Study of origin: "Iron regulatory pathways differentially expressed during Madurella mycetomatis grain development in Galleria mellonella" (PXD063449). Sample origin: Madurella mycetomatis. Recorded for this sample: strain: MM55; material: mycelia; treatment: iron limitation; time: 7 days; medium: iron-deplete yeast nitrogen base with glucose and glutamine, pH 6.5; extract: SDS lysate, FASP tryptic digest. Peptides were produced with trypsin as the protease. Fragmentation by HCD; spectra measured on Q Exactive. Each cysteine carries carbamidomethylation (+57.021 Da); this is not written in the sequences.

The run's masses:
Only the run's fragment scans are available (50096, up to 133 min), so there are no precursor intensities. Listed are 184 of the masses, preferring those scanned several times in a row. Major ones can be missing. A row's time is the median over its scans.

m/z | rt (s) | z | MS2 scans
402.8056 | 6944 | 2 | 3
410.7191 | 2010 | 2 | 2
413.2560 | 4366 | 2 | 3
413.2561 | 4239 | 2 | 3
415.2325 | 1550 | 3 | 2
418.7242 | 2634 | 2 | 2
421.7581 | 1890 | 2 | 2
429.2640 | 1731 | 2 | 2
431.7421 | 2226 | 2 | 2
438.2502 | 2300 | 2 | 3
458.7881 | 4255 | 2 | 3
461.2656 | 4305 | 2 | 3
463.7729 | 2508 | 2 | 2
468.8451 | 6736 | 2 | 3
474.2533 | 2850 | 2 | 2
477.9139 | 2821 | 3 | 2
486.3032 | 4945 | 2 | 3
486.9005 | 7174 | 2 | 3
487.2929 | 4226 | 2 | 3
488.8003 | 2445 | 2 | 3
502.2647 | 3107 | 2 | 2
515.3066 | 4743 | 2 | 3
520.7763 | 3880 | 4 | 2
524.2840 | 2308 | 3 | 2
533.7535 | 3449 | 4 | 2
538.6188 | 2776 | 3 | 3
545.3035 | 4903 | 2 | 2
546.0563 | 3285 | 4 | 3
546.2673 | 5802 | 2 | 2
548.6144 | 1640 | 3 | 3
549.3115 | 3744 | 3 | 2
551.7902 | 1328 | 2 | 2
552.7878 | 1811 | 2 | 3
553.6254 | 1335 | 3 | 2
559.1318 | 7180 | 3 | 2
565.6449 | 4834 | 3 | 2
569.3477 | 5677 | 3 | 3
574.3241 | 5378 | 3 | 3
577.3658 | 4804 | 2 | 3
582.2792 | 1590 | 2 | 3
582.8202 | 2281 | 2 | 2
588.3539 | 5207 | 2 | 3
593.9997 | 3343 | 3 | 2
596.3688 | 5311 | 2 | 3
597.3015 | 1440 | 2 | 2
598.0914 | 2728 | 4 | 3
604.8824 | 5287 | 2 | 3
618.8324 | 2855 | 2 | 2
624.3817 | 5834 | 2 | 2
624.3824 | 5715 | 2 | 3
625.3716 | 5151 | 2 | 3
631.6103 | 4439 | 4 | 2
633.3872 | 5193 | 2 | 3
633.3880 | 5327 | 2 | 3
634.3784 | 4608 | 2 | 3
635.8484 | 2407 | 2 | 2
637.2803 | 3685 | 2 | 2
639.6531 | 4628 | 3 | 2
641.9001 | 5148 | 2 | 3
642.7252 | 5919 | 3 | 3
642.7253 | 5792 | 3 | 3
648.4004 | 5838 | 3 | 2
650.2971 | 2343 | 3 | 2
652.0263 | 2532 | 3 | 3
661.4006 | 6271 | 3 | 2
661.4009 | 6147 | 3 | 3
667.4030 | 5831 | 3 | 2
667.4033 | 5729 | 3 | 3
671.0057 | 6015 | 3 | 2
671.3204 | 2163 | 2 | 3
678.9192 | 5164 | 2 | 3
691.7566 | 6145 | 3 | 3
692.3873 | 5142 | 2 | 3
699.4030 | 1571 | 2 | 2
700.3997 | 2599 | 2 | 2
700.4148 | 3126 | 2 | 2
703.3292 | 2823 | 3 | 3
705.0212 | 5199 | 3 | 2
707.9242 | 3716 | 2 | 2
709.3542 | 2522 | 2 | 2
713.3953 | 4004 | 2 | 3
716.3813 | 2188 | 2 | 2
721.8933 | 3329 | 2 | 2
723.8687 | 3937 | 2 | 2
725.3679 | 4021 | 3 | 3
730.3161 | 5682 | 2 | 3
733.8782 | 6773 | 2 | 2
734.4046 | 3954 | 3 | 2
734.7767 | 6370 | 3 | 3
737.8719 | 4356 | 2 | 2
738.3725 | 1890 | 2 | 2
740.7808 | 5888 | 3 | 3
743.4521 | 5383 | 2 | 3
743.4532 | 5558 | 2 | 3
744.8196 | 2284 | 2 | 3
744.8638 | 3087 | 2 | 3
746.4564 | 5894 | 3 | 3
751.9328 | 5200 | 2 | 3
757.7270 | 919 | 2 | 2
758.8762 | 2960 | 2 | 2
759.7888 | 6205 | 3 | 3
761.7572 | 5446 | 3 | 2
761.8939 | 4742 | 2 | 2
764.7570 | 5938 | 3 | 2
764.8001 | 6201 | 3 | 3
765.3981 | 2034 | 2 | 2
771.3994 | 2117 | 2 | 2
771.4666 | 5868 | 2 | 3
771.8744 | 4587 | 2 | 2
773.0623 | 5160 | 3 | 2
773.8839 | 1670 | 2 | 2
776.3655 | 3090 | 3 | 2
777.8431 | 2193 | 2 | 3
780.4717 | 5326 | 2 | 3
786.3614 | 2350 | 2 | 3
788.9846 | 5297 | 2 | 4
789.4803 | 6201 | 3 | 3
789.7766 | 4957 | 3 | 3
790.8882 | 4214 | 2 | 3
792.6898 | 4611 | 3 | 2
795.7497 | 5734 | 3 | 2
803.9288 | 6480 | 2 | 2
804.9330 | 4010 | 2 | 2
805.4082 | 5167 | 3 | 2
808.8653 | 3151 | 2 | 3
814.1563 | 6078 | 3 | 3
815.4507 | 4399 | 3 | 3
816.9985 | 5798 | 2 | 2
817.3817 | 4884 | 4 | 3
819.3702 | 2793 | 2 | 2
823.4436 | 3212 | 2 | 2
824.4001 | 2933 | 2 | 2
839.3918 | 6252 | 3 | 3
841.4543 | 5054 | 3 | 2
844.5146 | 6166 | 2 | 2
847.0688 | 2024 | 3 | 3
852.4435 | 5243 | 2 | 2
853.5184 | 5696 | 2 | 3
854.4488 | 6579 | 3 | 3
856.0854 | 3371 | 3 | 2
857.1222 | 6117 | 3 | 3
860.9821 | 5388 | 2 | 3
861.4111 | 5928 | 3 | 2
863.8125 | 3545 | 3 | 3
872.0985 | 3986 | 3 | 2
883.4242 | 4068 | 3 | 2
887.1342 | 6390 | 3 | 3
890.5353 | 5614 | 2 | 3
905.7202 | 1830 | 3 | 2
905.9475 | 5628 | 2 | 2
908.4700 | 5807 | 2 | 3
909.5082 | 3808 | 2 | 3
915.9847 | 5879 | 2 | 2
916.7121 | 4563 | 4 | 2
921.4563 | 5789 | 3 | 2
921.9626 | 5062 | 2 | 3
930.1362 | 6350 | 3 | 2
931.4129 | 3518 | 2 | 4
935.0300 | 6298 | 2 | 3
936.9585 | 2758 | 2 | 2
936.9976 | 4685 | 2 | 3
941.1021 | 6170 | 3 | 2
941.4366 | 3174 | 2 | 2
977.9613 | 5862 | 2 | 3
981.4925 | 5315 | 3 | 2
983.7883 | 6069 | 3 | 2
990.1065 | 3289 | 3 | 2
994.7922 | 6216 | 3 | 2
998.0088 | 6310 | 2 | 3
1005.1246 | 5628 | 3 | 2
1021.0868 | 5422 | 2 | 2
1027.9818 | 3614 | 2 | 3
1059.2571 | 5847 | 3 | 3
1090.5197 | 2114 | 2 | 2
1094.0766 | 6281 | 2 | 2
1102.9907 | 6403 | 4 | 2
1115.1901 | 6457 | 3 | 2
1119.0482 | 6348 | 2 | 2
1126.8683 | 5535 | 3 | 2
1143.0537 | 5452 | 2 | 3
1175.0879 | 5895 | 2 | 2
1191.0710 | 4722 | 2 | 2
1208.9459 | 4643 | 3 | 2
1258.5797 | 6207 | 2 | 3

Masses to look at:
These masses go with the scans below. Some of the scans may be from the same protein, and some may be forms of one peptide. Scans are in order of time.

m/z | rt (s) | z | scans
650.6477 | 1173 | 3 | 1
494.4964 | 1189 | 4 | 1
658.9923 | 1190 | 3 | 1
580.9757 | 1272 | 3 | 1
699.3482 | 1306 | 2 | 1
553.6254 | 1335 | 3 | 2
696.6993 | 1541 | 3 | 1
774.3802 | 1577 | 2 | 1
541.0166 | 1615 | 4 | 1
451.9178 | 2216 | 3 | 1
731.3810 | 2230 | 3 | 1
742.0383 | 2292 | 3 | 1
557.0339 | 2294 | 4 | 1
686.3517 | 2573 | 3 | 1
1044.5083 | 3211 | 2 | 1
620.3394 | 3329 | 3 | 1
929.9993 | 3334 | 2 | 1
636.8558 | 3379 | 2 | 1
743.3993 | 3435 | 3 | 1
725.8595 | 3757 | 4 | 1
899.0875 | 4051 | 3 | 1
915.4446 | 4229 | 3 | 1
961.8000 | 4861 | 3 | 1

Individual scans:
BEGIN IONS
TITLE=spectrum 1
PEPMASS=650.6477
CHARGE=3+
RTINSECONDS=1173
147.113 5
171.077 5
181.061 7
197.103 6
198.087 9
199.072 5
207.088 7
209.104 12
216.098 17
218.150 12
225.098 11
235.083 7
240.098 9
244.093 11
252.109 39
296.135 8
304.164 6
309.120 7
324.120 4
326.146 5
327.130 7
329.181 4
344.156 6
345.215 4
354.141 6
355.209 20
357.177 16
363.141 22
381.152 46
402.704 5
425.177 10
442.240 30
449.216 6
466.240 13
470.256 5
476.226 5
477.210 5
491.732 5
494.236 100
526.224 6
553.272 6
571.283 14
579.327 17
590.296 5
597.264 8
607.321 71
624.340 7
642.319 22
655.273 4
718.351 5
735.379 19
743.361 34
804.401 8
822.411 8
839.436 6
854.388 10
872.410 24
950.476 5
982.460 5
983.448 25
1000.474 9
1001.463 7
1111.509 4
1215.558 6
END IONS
Labelled peaks: 147.113 (y(1)), 197.103 (int SH-CO), 198.087 (int QS-H2O), 207.088 (int SH-H2O), 209.104 (int HA), 216.098 (int QS), 218.150 (y(2)), 225.098 (int SH), 235.083 (b(2)-NH3), 244.093 (int NE), 252.109 (b(2)), 296.135 (int SHA), 304.164 (b(5) 2+), 326.146 (int QSQ-H2O), 329.181 (int IQS), 344.156 (int QSQ), 354.141 (int ESH), 355.209 (y(3)), 357.177 (int NEL), 363.141 (b(3)-H2O), 381.152 (b(3)), 402.704 (b(7)-H2O 2+), 425.177 (int AESH), 442.240 (y(4)), 466.240 (a(4)), 476.226 (b(4)-H2O), 477.210 (b(4)-NH3), 491.732 (y(9)-H2O 2+), 494.236 (b(4)), 553.272 (y(5)-H2O), 571.283 (y(5)), 579.327 (a(5)), 590.296 (b(5)-NH3), 607.321 (b(5)), 642.319 (y(6)), 718.351 (b(6)-NH3), 735.379 (b(6)), 743.361 (y(7)), 804.401 (b(7)-H2O), 822.411 (b(7)), 872.410 (y(8)), 950.476 (b(8)), 982.460 (y(9)-H2O), 983.448 (y(9)-NH3), 1000.474 (y(9)), 1111.509 (y(10)-NH3), 1215.558 (y(11))
Candidate peptides: {"HNELIQSQQETAESHAK": "high"}
Protein: Uncharacterized protein (MMYC01_209311, A0A175VU27)

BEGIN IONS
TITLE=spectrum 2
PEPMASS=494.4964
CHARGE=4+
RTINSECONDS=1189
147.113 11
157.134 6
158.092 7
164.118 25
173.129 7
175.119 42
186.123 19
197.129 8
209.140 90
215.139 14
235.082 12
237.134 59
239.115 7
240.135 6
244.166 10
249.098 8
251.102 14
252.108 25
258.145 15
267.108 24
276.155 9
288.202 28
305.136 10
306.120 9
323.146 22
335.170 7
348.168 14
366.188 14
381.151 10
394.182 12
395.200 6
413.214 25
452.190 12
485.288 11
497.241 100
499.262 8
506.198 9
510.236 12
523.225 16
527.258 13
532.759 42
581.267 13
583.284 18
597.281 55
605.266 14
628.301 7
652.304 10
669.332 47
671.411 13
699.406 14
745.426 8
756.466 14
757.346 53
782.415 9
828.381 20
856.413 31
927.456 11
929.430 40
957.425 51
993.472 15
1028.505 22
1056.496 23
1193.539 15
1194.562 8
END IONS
Labelled peaks: 147.113 (y(1)), 209.140 (a(2)), 237.134 (b(2)), 239.115 (int HE-CO), 249.098 (int HE-H2O), 252.108 (int NH), 258.145 (y(2)-H2O), 267.108 (int HE), 276.155 (y(2)), 323.146 (int ANH), 335.170 (y(6) 2+), 348.168 (b(3)-H2O), 381.151 (int NHE), 394.182 (int AANH), 395.200 (y(3)-H2O), 413.214 (y(3)), 452.190 (int ANHE), 497.241 (b(9) 2+), 510.236 (y(4)-NH3), 527.258 (y(4)), 532.759 (b(10) 2+), 581.267 (y(5)-NH3), 597.281 (b(11) 2+), 652.304 (y(6)-NH3), 669.332 (y(6)), 782.415 (y(7)), 993.472 (b(9))
Candidate peptides: {"HVEELRGGDAELAANHEK": "high"}
Protein: Uncharacterized protein (MMYC01_209311, A0A175VU27)

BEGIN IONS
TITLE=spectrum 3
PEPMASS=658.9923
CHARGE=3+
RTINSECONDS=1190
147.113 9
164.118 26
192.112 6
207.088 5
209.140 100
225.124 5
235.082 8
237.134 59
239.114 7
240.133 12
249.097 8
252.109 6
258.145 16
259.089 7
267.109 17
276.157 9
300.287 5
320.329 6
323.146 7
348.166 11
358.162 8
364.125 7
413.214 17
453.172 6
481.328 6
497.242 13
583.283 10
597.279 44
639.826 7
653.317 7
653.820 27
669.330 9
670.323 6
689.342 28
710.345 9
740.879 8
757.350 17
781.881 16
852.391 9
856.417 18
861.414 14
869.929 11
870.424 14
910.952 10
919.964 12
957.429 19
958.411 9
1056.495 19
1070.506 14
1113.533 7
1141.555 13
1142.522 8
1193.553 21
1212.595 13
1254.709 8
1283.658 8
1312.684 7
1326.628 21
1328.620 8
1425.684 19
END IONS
The same neutral mass as scan 2, at another charge and at about the same time. Shared peaks include scan 2's b(2), b(9) 2+, b(11) 2+, y(1), y(2), y(3) and y(6).
Labelled peaks: 147.113 (y(1)), 209.140 (a(2)), 237.134 (b(2)), 239.114 (int HE-CO), 249.097 (int HE-H2O), 252.109 (int NH), 258.145 (y(2)-H2O), 267.109 (int HE), 276.157 (y(2)), 323.146 (int ANH), 348.166 (b(3)-H2O), 358.162 (int VEE), 413.214 (y(3)), 497.242 (b(9) 2+), 597.279 (b(11) 2+), 653.317 (parent-NH3 3+), 653.820 (b(12) 2+), 669.330 (y(6)), 689.342 (b(13) 2+), 740.879 (y(14) 2+), 781.881 (b(15) 2+), 861.414 (b(8)-NH3), 869.929 (y(16) 2+), 870.424 (y(16) 2+ isotope), 1193.553 (b(11))
Candidate peptides: {"HVEELRGGDAELAANHEK": "high"}
Protein: Uncharacterized protein (MMYC01_209311, A0A175VU27)

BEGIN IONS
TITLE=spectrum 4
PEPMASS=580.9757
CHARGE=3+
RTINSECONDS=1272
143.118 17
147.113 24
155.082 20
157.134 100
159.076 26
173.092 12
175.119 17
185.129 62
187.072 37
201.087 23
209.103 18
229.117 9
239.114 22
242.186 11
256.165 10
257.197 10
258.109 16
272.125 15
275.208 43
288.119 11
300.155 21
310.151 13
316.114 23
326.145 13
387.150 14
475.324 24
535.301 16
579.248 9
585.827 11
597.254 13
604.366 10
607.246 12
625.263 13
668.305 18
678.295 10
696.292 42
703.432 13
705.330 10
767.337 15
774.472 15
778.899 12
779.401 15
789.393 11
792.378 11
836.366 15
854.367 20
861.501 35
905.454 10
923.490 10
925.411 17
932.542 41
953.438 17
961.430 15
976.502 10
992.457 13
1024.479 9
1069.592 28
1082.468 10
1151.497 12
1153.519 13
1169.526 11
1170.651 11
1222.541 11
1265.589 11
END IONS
Labelled peaks: 147.113 (y(1)), 155.082 (int AT-H2O), 157.134 (a(2)), 159.076 (int AS), 173.092 (int AT), 185.129 (b(2)), 187.072 (int AD), 201.087 (int AE), 209.103 (int HA), 229.117 (int VE), 239.114 (int TH), 242.186 (int LK), 257.197 (y(2)-H2O), 258.109 (int ADA), 272.125 (int AEA), 275.208 (y(2)), 300.155 (b(3)), 310.151 (int ATH), 316.114 (int DAE), 387.150 (int ADAE), 475.324 (y(4)), 535.301 (y(10) 2+), 585.827 (y(11) 2+), 604.366 (y(5)), 668.305 (b(14)-H2O 2+), 703.432 (y(6)), 774.472 (y(7)), 778.899 (y(15) 2+), 779.401 (y(15) 2+ isotope), 789.393 (b(16)-NH3 2+), 861.501 (y(8)), 932.542 (y(9)), 1069.592 (y(10)), 1170.651 (y(11))
Candidate peptides: {"LADAEATHASAVESLKK": "high"}
Protein: Uncharacterized protein (MMYC01_209311, A0A175VU27)

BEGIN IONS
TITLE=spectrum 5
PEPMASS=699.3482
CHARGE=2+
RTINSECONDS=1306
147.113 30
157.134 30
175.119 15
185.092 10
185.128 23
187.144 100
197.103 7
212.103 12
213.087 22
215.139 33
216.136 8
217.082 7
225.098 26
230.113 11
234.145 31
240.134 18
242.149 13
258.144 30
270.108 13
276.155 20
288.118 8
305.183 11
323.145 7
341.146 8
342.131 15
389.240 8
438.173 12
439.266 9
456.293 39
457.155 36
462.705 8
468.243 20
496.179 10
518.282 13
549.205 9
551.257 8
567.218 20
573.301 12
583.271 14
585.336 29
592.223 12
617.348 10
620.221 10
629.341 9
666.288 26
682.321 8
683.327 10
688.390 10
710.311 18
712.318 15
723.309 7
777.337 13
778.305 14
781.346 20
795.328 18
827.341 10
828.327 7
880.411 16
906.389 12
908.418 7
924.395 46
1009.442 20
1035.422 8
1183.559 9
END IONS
Labelled peaks: 147.113 (y(1)), 187.144 (a(2)), 215.139 (b(2)), 258.144 (y(2)-H2O), 276.155 (y(2)), 323.145 (int NHA), 389.240 (y(3)), 438.173 (int DNHA), 496.179 (int EDNH), 518.282 (y(4)), 583.271 (y(10)-H2O 2+), 617.348 (y(5)), 688.390 (y(6)), 710.311 (b(6)), 781.346 (b(7)), 880.411 (b(8)), 1183.559 (y(10))
Candidate peptides: {"TLEDNHAVEIEK": "high"}
Protein: Uncharacterized protein (MMYC01_209311, A0A175VU27)

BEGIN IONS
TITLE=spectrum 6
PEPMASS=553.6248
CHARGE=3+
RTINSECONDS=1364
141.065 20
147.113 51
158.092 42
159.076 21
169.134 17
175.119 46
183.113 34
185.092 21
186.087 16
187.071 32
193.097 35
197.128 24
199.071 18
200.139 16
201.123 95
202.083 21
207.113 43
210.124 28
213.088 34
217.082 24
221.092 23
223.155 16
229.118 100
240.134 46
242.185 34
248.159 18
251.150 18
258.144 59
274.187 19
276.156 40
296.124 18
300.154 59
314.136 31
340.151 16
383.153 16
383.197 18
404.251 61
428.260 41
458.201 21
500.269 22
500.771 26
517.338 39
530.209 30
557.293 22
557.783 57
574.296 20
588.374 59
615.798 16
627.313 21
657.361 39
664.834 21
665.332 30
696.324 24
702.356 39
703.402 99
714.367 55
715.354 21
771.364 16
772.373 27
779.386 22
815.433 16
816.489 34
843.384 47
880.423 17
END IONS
Labelled peaks: 147.113 (y(1)), 158.092 (a(2)), 186.087 (b(2)), 258.144 (y(2)-H2O), 276.156 (y(2)), 296.124 (int PDT-H2O), 300.154 (int LDA), 314.136 (int PDT), 404.251 (y(3)), 517.338 (y(4)), 530.209 (int PDTSE), 588.374 (y(5)), 627.313 (b(6)), 664.834 (y(12)-NH3 2+), 665.332 (y(12)-NH3 2+ isotope), 696.324 (b(7)-H2O), 703.402 (y(6)), 816.489 (y(7)), 843.384 (b(8))
Candidate peptides: {"NAKPDTSELDALKEK": "high"}
Protein: Uncharacterized protein (MMYC01_209311, A0A175VU27)

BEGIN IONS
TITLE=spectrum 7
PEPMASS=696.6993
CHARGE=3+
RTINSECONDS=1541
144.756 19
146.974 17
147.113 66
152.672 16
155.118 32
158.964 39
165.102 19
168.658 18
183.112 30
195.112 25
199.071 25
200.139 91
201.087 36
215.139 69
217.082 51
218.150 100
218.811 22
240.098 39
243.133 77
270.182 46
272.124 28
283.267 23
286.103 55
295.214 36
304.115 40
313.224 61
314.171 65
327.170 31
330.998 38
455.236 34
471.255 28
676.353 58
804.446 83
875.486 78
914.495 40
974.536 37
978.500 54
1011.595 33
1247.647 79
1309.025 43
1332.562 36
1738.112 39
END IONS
Labelled peaks: 147.113 (y(1)), 183.112 (b(2)-NH3), 200.139 (b(2)), 218.150 (y(2)), 272.124 (int EAA), 295.214 (b(3)-H2O), 313.224 (b(3)), 314.171 (int LEA), 676.353 (y(6)), 804.446 (y(7)), 875.486 (y(8)), 1247.647 (y(12))
Candidate peptides: {"AKLEAAEQGSEVAKSELEAK": "fairly high"}
Protein: Uncharacterized protein (MMYC01_209311, A0A175VU27)

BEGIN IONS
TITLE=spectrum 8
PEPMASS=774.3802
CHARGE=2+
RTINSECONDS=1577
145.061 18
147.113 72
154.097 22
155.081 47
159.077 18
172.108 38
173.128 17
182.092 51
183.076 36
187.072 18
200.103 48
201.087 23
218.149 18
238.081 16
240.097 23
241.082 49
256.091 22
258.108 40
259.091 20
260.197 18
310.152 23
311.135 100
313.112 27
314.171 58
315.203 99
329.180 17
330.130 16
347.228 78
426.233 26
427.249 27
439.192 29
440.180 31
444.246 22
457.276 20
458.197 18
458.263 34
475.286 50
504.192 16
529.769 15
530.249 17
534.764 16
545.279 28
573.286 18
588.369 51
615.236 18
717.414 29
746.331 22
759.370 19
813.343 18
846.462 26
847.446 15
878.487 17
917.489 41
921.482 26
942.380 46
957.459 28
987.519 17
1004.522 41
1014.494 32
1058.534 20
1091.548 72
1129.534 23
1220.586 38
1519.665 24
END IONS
Labelled peaks: 147.113 (y(1)), 159.077 (int SA), 172.108 (a(2)), 182.092 (b(2)-H2O), 183.076 (b(2)-NH3), 200.103 (b(2)), 201.087 (int AE), 240.097 (int QE-H2O), 241.082 (int EE-H2O), 258.108 (int QE), 259.091 (int EE), 260.197 (y(2)), 310.152 (b(3)-H2O), 311.135 (b(3)-NH3), 329.180 (int IQS), 330.130 (int AEE), 347.228 (y(3)), 439.192 (b(4)-H2O), 440.180 (b(4)-NH3), 457.276 (y(4)-H2O), 458.263 (y(4)-NH3), 475.286 (y(4)), 588.369 (y(5)), 717.414 (y(6)), 813.343 (b(8)-H2O), 846.462 (y(7)), 917.489 (y(8)), 942.380 (b(9)-H2O), 1004.522 (y(9)), 1091.548 (y(10)), 1220.586 (y(11))
Candidate peptides: {"QAQESSAEEIQSLK": "high"}
Protein: Uncharacterized protein (MMYC01_209311, A0A175VU27)

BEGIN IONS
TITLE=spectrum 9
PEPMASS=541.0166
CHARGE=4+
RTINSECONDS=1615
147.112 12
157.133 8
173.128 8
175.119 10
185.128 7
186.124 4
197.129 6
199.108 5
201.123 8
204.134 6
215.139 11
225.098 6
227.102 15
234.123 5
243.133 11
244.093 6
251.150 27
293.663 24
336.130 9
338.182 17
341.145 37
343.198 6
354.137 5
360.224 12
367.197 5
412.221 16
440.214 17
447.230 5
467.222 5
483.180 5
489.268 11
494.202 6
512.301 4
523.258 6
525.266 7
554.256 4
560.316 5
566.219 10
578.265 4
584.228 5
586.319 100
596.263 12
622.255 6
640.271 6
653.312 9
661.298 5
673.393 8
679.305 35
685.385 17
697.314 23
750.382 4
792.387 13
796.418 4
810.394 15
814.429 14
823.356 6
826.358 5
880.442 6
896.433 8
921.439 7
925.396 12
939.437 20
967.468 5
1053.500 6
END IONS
Labelled peaks: 147.112 (y(1)), 201.123 (y(2)-NH3), 336.130 (b(3)-H2O), 354.137 (b(3)), 494.202 (b(5)-H2O), 523.258 (y(5)), 622.255 (b(6)-H2O), 640.271 (b(6)), 925.396 (y(9)), 1053.500 (y(10))
Candidate peptides: {"ESHASQIEILKGESESSMAK": "fairly high"}
Protein: Uncharacterized protein (MMYC01_209311, A0A175VU27)

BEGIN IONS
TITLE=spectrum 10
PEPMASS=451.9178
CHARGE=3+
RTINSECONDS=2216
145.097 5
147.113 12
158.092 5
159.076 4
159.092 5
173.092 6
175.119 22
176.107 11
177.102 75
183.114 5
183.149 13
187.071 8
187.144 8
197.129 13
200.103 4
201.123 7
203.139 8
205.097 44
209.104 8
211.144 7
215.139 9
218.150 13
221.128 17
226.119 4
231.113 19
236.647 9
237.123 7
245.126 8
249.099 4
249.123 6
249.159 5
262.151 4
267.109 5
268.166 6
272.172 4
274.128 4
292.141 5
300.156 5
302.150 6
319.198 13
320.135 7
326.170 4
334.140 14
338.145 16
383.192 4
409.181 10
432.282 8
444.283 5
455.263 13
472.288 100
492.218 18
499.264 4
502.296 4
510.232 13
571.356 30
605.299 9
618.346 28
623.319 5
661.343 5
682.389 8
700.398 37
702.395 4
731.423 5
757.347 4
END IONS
Labelled peaks: 147.113 (y(1)), 173.092 (a(2)), 201.123 (y(2)-NH3), 205.097 (b(4) 2+), 218.150 (y(2)), 300.156 (int LGE), 319.198 (y(3)), 320.135 (b(3)-H2O), 338.145 (b(3)), 409.181 (b(4)), 432.282 (y(4)), 492.218 (b(5)-H2O), 510.232 (b(5)), 605.299 (b(6)-H2O), 618.346 (y(6)), 623.319 (b(6)), 731.423 (y(7))
Candidate peptides: {"AEHATLLGELTAK": "high"}
Protein: Uncharacterized protein (MMYC01_209311, A0A175VU27)

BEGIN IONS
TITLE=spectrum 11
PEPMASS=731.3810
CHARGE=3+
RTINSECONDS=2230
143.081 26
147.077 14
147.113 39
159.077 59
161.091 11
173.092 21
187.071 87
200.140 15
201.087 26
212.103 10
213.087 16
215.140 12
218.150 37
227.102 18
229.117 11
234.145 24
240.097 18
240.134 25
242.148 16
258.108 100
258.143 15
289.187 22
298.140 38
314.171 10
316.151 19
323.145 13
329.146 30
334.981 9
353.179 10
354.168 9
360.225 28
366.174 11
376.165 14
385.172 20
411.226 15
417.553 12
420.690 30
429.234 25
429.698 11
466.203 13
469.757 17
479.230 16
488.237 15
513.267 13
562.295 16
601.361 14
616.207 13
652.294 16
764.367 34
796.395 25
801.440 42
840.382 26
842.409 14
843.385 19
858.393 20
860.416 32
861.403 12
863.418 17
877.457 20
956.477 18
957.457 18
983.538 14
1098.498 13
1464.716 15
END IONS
Labelled peaks: 143.081 (int AA), 147.113 (y(1)), 159.077 (a(2)), 173.092 (int AE-CO), 187.071 (b(2)), 200.140 (y(2)-H2O), 201.087 (int AE), 218.150 (y(2)), 240.097 (b(3)-H2O), 240.134 (int EK-H2O), 242.148 (int QL), 258.108 (b(3)), 258.143 (int EK), 289.187 (y(3)), 323.145 (int ANH), 329.146 (b(4)), 360.225 (y(4)), 466.203 (int HAEQ), 469.757 (y(9) 2+), 562.295 (y(11) 2+), 601.361 (y(6)), 796.395 (b(15) 2+), 801.440 (y(8)), 843.385 (b(8)), 860.416 (b(16) 2+), 956.477 (b(9))
Candidate peptides: {"DAAAEKEQLLANHAEQLAAAK": "high"}
Protein: Uncharacterized protein (MMYC01_209311, A0A175VU27)

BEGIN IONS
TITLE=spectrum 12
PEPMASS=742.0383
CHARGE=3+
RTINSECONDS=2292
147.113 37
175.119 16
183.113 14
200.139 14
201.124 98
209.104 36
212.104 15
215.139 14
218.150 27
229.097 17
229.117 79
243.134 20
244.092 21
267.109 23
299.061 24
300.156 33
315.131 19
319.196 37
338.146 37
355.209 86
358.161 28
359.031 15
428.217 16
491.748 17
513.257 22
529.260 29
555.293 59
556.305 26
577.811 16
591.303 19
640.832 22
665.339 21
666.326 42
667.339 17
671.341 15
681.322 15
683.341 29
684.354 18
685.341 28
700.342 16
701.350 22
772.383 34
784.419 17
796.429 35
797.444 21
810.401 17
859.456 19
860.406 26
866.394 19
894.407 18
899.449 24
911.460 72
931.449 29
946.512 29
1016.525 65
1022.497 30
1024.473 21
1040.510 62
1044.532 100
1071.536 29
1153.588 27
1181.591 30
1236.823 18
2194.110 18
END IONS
Labelled peaks: 147.113 (y(1)), 200.139 (y(2)-H2O), 201.124 (a(2)), 209.104 (int HA), 215.139 (int LE-CO), 218.150 (y(2)), 229.117 (b(2)), 243.134 (int LE), 267.109 (int EH), 300.156 (b(3)), 338.146 (int AEH), 355.209 (y(3)), 358.161 (int LED), 428.217 (int DLQA), 491.748 (b(10)-H2O 2+), 555.293 (y(5)), 556.305 (b(6)), 665.339 (y(6)-H2O), 666.326 (y(6)-NH3), 667.339 (b(7)-H2O), 683.341 (y(6)), 685.341 (b(7)), 784.419 (b(8)), 796.429 (y(7)), 899.449 (b(9)), 911.460 (y(8)), 1022.497 (y(9)-H2O), 1040.510 (y(9)), 1071.536 (b(11)), 1153.588 (y(10))
Candidate peptides: {"VEAAKGEVDTALEDLQAEHAK": "high"}
Protein: Uncharacterized protein (MMYC01_209311, A0A175VU27)

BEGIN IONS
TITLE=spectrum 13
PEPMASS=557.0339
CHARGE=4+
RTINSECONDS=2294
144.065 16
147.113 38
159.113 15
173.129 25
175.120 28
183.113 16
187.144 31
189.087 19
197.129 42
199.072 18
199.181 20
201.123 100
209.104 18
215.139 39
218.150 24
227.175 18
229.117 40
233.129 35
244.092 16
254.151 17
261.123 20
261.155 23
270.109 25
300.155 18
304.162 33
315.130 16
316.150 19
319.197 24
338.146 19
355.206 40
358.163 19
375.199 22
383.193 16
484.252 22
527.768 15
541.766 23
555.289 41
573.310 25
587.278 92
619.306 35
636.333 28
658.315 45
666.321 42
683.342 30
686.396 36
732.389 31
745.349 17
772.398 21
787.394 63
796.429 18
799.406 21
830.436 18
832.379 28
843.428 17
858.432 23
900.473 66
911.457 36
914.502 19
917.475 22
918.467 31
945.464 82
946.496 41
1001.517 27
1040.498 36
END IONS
Labelled peaks: 147.113 (y(1)), 201.123 (a(2)), 218.150 (y(2)), 229.117 (b(2)), 300.155 (b(3)), 316.150 (int VDT), 338.146 (int AEH), 355.206 (y(3)), 358.163 (int LED), 484.252 (y(4)), 555.289 (y(5)), 666.321 (y(6)-NH3), 683.342 (y(6)), 796.429 (y(7)), 911.457 (y(8)), 918.467 (y(17)-H2O 2+), 1040.498 (y(9))
Candidate peptides: {"VEAAKGEVDTALEDLQAEHAK at M+1": "high"}
Protein: Uncharacterized protein (MMYC01_209311, A0A175VU27)

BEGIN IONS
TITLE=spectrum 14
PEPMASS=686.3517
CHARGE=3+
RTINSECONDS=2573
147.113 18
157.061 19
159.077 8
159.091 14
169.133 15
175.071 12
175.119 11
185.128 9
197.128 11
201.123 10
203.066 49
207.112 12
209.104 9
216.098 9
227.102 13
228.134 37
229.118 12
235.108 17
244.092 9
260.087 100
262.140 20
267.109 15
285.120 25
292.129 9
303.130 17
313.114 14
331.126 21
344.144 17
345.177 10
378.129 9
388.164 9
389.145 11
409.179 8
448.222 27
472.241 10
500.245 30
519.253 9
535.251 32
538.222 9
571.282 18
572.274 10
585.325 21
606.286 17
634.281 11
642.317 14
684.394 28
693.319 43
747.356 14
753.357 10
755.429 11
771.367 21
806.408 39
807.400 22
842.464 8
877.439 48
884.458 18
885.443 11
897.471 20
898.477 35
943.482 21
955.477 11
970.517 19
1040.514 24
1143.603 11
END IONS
Labelled peaks: 147.113 (y(1)), 344.144 (int IDD), 345.177 (y(3)-H2O), 472.241 (b(4)), 500.245 (y(4)), 535.251 (y(10)-NH3 2+), 571.282 (y(5)), 585.325 (b(5)), 642.317 (y(6)), 684.394 (b(6)), 753.357 (y(7)-H2O), 755.429 (b(7)), 771.367 (y(7)), 842.464 (b(8)), 884.458 (y(8)), 955.477 (y(9)), 970.517 (b(9))
Candidate peptides: {"KIDDLVASQMALEAAHESK at M+1": "high"}
Protein: Uncharacterized protein (MMYC01_209311, A0A175VU27)

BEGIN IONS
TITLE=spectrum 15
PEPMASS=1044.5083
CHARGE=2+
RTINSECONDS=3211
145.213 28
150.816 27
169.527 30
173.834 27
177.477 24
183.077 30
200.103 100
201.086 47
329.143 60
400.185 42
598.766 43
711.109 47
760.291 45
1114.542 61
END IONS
Labelled peaks: 183.077 (b(2)-NH3), 200.103 (b(2)), 201.086 (int EA), 329.143 (b(3)), 400.185 (b(4)), 1114.542 (b(11))
Candidate peptides: {"AQEALKEDSAANAEAQLESL": "low"}
Protein: Uncharacterized protein (MMYC01_209311, A0A175VU27), if the peptide is right

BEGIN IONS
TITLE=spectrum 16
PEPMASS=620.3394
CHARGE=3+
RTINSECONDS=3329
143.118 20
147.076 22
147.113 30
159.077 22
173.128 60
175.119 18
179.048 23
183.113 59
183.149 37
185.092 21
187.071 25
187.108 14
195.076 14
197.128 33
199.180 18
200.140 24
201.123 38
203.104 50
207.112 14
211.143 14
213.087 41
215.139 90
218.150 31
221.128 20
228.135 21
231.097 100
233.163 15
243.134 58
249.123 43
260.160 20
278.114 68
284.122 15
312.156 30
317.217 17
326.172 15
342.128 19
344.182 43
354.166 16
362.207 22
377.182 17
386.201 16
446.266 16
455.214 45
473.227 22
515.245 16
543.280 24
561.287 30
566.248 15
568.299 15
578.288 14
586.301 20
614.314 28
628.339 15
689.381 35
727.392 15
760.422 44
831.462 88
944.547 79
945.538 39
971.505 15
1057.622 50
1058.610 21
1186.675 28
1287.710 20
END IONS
Labelled peaks: 147.113 (y(1)), 173.128 (a(2)), 183.113 (b(2)-H2O), 200.140 (y(2)-H2O), 201.123 (b(2)), 218.150 (y(2)), 312.156 (b(3)-H2O), 317.217 (y(3)), 326.172 (int TEL-H2O), 344.182 (int TEL), 386.201 (int AAKD), 446.266 (y(4)), 473.227 (int TELE), 543.280 (y(5)-H2O), 561.287 (y(5)), 689.381 (y(6)), 760.422 (y(7)), 831.462 (y(8)), 944.547 (y(9)), 1057.622 (y(10)), 1186.675 (y(11)), 1287.710 (y(12))
Candidate peptides: {"VTELETELLAAKDEVAK": "high"}
Protein: Uncharacterized protein (MMYC01_209311, A0A175VU27)

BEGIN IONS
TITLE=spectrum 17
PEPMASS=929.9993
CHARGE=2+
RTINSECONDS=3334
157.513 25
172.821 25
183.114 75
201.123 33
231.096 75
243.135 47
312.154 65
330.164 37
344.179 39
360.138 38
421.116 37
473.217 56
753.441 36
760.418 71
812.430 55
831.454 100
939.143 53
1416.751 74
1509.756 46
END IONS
The same neutral mass as scan 16, at another charge and at about the same time. Shared peaks include scan 16's b(2), y(7) and y(8).
Labelled peaks: 183.114 (b(2)-H2O), 201.123 (b(2)), 231.096 (int TE), 243.135 (int EL), 312.154 (b(3)-H2O), 330.164 (b(3)), 344.179 (int TEL), 360.138 (int ETE), 760.418 (y(7)), 812.430 (b(15)-H2O 2+), 831.454 (y(8)), 1416.751 (y(13))
Candidate peptides: {"VTELETELLAAKDEVAK": "fairly high"}
Protein: Uncharacterized protein (MMYC01_209311, A0A175VU27)

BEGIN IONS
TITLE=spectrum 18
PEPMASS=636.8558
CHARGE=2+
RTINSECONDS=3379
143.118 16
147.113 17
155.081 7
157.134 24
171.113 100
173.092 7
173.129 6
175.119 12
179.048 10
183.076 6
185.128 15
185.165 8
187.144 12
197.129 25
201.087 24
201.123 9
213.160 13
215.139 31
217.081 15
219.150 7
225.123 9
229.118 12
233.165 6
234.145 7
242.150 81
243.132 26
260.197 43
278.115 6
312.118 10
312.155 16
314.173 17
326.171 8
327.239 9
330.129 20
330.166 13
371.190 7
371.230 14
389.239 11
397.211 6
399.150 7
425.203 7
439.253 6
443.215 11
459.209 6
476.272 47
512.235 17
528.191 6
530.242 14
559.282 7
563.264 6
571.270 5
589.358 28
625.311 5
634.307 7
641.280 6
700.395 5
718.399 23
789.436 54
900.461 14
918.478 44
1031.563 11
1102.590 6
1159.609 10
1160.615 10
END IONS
Labelled peaks: 143.118 (a(2)), 147.113 (y(1)), 157.134 (int AL-CO), 171.113 (b(2)), 173.092 (int EA-CO), 173.129 (int IS-CO), 183.076 (int EA-H2O), 185.128 (int AL), 201.087 (int EA), 201.123 (int IS), 215.139 (int LE-CO), 217.081 (int SE), 225.123 (int LE-H2O), 242.150 (b(3)), 243.132 (int LE), 260.197 (y(2)), 312.118 (int EAE-H2O), 312.155 (int EIS-H2O), 314.173 (int ALE), 330.129 (int EAE), 330.166 (int EIS), 371.190 (int GALE), 371.230 (y(3)-H2O), 389.239 (y(3)), 443.215 (int LEAE), 459.209 (int EISE), 476.272 (y(4)), 589.358 (y(5)), 718.399 (y(6)), 789.436 (y(7)), 900.461 (y(8)-H2O), 918.478 (y(8)), 1031.563 (y(9)), 1102.590 (y(10))
Candidate peptides: {"LGALEAEISELK": "high"}
Protein: Uncharacterized protein (MMYC01_209311, A0A175VU27)

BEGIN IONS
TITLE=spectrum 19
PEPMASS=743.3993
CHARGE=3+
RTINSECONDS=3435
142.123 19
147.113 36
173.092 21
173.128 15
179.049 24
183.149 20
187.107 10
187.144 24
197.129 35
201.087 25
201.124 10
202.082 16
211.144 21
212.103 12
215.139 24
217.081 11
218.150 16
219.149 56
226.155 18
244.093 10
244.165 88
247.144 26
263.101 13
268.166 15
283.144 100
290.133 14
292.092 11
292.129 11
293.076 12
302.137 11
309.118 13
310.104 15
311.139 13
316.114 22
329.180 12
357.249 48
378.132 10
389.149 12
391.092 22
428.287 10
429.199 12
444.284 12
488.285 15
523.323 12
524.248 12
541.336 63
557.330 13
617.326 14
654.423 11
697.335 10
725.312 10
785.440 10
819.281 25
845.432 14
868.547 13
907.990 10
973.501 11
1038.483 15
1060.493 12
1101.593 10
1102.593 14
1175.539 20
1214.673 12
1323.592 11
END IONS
Labelled peaks: 147.113 (y(1)), 187.144 (a(2)), 197.129 (b(2)-H2O), 201.124 (y(2)-NH3), 215.139 (b(2)), 218.150 (y(2)), 268.166 (b(3)-H2O), 329.180 (y(3)-NH3), 488.285 (y(5)), 617.326 (y(6)), 845.432 (y(8)), 973.501 (y(9)), 1101.593 (y(10)), 1214.673 (y(11))
Candidate peptides: {"LTAELETANALKQDLEAAQAK": "fairly high"}
Protein: Uncharacterized protein (MMYC01_209311, A0A175VU27)

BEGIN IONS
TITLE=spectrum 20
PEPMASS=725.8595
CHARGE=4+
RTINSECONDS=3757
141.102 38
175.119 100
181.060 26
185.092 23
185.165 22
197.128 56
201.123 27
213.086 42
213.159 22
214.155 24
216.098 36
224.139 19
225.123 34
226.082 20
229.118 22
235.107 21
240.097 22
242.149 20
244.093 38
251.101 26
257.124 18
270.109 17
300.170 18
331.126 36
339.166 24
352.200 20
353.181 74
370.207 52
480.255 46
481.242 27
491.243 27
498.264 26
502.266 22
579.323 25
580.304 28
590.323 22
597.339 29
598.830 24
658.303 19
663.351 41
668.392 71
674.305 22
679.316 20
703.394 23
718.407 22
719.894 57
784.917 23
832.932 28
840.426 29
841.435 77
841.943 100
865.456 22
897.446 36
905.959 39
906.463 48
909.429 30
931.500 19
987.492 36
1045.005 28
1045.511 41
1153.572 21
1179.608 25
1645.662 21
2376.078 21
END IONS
Labelled peaks: 175.119 (y(1)), 201.123 (int SL), 214.155 (a(2)), 216.098 (int SQ), 224.139 (b(2)-H2O), 225.123 (b(2)-NH3), 242.149 (b(2)), 244.093 (int QD), 257.124 (int QQ), 331.126 (int SQD), 352.200 (b(3)-H2O), 353.181 (b(3)-NH3), 370.207 (b(3)), 480.255 (b(4)-H2O), 481.242 (b(4)-NH3), 498.264 (b(4)), 579.323 (b(5)-H2O), 580.304 (b(5)-NH3), 590.323 (y(10)-NH3 2+), 597.339 (b(5)), 598.830 (y(10) 2+), 663.351 (y(11) 2+), 668.392 (y(5)), 719.894 (y(12) 2+), 832.932 (y(14)-NH3 2+), 840.426 (y(7)), 841.435 (y(14) 2+), 841.943 (y(14) 2+ isotope), 897.446 (y(15)-NH3 2+), 905.959 (y(15) 2+), 906.463 (y(15) 2+ isotope), 909.429 (b(23) 3+), 987.492 (y(16) 2+), 1045.005 (y(17) 2+), 1045.511 (y(17) 2+ isotope), 1179.608 (y(10)-NH3)
Candidate peptides: {"QLQQVSQDYENEIESLRGDAFFKR": "high"}
Protein: Uncharacterized protein (MMYC01_209311, A0A175VU27)

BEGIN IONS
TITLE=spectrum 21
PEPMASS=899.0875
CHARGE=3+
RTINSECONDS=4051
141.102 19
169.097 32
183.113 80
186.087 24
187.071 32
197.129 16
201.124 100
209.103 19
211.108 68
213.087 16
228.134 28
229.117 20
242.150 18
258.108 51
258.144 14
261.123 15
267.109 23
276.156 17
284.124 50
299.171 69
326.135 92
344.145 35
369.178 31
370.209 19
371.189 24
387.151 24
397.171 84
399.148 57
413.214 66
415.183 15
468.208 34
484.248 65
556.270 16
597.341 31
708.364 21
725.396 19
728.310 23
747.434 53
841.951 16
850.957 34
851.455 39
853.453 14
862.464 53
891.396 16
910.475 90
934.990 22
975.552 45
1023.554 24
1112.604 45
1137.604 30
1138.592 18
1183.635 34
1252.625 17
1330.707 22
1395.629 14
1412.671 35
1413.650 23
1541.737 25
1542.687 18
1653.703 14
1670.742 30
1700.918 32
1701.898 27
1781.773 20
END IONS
Labelled peaks: 186.087 (int NA), 187.071 (int DA), 201.124 (a(2)), 209.103 (int AH), 211.108 (b(2)-H2O), 228.134 (int LN), 229.117 (b(2)), 242.150 (int LQ), 258.108 (int QE), 258.144 (y(2)-H2O), 267.109 (int HE), 276.156 (y(2)), 299.171 (y(5) 2+), 326.135 (b(3)-H2O), 344.145 (b(3)), 370.209 (int QQL), 371.189 (int LQE), 387.151 (int QEE), 397.171 (b(4)-H2O), 413.214 (y(3)), 415.183 (b(4)), 468.208 (b(5)-H2O), 484.248 (y(4)), 597.341 (y(5)), 708.364 (y(6)-NH3), 725.396 (y(6)), 853.453 (y(7)), 891.396 (y(15)-NH3 2+), 910.475 (y(8)), 1023.554 (y(9)), 1137.604 (y(10)), 1252.625 (y(11)), 1395.629 (y(12)-NH3), 1412.671 (y(12)), 1653.703 (y(14)-NH3), 1670.742 (y(14)), 1781.773 (y(15)-NH3)
Candidate peptides: {"EVDAALNALQEECDNLGQQLAHEK": "fairly high"}
Protein: Uncharacterized protein (MMYC01_209311, A0A175VU27)

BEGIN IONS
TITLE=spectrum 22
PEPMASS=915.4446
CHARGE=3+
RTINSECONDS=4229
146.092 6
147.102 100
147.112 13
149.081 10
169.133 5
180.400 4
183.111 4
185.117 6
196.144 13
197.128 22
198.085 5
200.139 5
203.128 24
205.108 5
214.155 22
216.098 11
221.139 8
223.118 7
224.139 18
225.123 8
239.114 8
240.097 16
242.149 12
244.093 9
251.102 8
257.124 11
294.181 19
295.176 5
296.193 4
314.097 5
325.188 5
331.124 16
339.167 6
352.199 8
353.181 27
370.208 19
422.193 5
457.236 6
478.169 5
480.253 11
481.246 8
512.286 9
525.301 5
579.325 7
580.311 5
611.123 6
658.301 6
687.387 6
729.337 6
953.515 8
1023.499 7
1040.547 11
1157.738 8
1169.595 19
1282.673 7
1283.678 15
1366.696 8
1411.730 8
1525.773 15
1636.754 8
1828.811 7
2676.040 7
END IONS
Compared with scan 20, the neutral mass is about 156.10 Da lighter. The peaks in common include scan 20's b(2) and b(3). Moved by the same mass: scan 20's y(5) to 512.286 (y(4) here).
Labelled peaks: 147.112 (y(1)), 214.155 (a(2)), 224.139 (b(2)-H2O), 225.123 (b(2)-NH3), 242.149 (b(2)), 244.093 (int GDA), 294.181 (y(2)), 331.124 (int SQD), 352.199 (b(3)-H2O), 353.181 (b(3)-NH3), 370.208 (b(3)), 480.253 (b(4)-H2O), 512.286 (y(4)), 579.325 (b(5)-H2O), 580.311 (b(5)-NH3), 953.515 (y(8)), 1040.547 (y(9)), 1169.595 (y(10)), 1282.673 (y(11)), 1411.730 (y(12)), 1525.773 (y(13))
Candidate peptides: {"QLQQVSQDYENEIESLRGDAFFK": "high"}
Protein: Uncharacterized protein (MMYC01_209311, A0A175VU27)

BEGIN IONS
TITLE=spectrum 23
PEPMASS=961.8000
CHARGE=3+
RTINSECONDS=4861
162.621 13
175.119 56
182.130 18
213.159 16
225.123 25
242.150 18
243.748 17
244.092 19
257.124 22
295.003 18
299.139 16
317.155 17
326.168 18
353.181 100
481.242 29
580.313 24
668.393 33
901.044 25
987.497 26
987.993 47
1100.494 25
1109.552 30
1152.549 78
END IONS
Against scan 20, the neutral mass is about 17.03 Da lighter. Shared peaks include that scan's y(1), y(5) and y(16) 2+. Shifted by that mass: that scan's b(2) to 225.123, b(3) to 353.181, b(4) to 481.242, b(5) to 580.313.
Labelled peaks: 175.119 (y(1)), 225.123 (b(2)), 242.150 (int LQ), 244.092 (int QD), 257.124 (int QQ), 353.181 (b(3)), 481.242 (b(4)), 580.313 (b(5)), 668.393 (y(5)), 987.497 (y(16) 2+), 987.993 (y(16) 2+ isotope), 1152.549 (y(19) 2+)
Candidate peptides: {"[-17.0265]-QLQQVSQDYENEIESLRGDAFFKR": "fairly high"}
Protein: Uncharacterized protein (MMYC01_209311, A0A175VU27)

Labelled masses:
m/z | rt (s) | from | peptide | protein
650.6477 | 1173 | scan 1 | HNELIQSQQETAESHAK | Uncharacterized protein (A0A175VU27)
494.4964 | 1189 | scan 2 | HVEELRGGDAELAANHEK | Uncharacterized protein (A0A175VU27)
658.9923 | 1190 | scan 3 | HVEELRGGDAELAANHEK | Uncharacterized protein (A0A175VU27)
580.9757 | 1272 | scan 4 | LADAEATHASAVESLKK | Uncharacterized protein (A0A175VU27)
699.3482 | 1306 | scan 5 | TLEDNHAVEIEK | Uncharacterized protein (A0A175VU27)
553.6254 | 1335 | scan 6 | NAKPDTSELDALKEK | Uncharacterized protein (A0A175VU27)
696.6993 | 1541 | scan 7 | AKLEAAEQGSEVAKSELEAK | Uncharacterized protein (A0A175VU27)
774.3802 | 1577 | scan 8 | QAQESSAEEIQSLK | Uncharacterized protein (A0A175VU27)
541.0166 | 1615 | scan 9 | ESHASQIEILKGESESSMAK | Uncharacterized protein (A0A175VU27)
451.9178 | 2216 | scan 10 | AEHATLLGELTAK | Uncharacterized protein (A0A175VU27)
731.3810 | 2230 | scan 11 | DAAAEKEQLLANHAEQLAAAK | Uncharacterized protein (A0A175VU27)
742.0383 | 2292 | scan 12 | VEAAKGEVDTALEDLQAEHAK | Uncharacterized protein (A0A175VU27)
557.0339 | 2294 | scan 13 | VEAAKGEVDTALEDLQAEHAK at M+1 | Uncharacterized protein (A0A175VU27)
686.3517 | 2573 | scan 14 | KIDDLVASQMALEAAHESK at M+1 | Uncharacterized protein (A0A175VU27)
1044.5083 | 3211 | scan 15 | AQEALKEDSAANAEAQLESL (uncertain) | Uncharacterized protein (A0A175VU27), if the peptide is right
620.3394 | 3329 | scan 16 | VTELETELLAAKDEVAK | Uncharacterized protein (A0A175VU27)
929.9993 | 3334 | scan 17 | VTELETELLAAKDEVAK | Uncharacterized protein (A0A175VU27)
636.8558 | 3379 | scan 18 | LGALEAEISELK | Uncharacterized protein (A0A175VU27)
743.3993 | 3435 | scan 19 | LTAELETANALKQDLEAAQAK | Uncharacterized protein (A0A175VU27)
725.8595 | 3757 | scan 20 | QLQQVSQDYENEIESLRGDAFFKR | Uncharacterized protein (A0A175VU27)
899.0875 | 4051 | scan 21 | EVDAALNALQEECDNLGQQLAHEK | Uncharacterized protein (A0A175VU27)
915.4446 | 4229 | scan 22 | QLQQVSQDYENEIESLRGDAFFK | Uncharacterized protein (A0A175VU27)
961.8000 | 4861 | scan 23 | [-17.0265]-QLQQVSQDYENEIESLRGDAFFKR | Uncharacterized protein (A0A175VU27)

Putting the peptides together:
- Scans 1, 2, 3, 4, 5, 6, 7, 8, 9, 10, 11, 12, 13, 14, 16, 17, 18, 19, 20, 21, 22 and 23: 18 peptides of Uncharacterized protein (MMYC01_209311, A0A175VU27). These scans cover residues 419-436, 455-473, 485-516, 527-543, 586-609, 618-634, 681-714, 733-753, 782-831, 860-872, 887-907, 935-958 and 973-987 of its 1205 residues. Scan 15 may belong here too.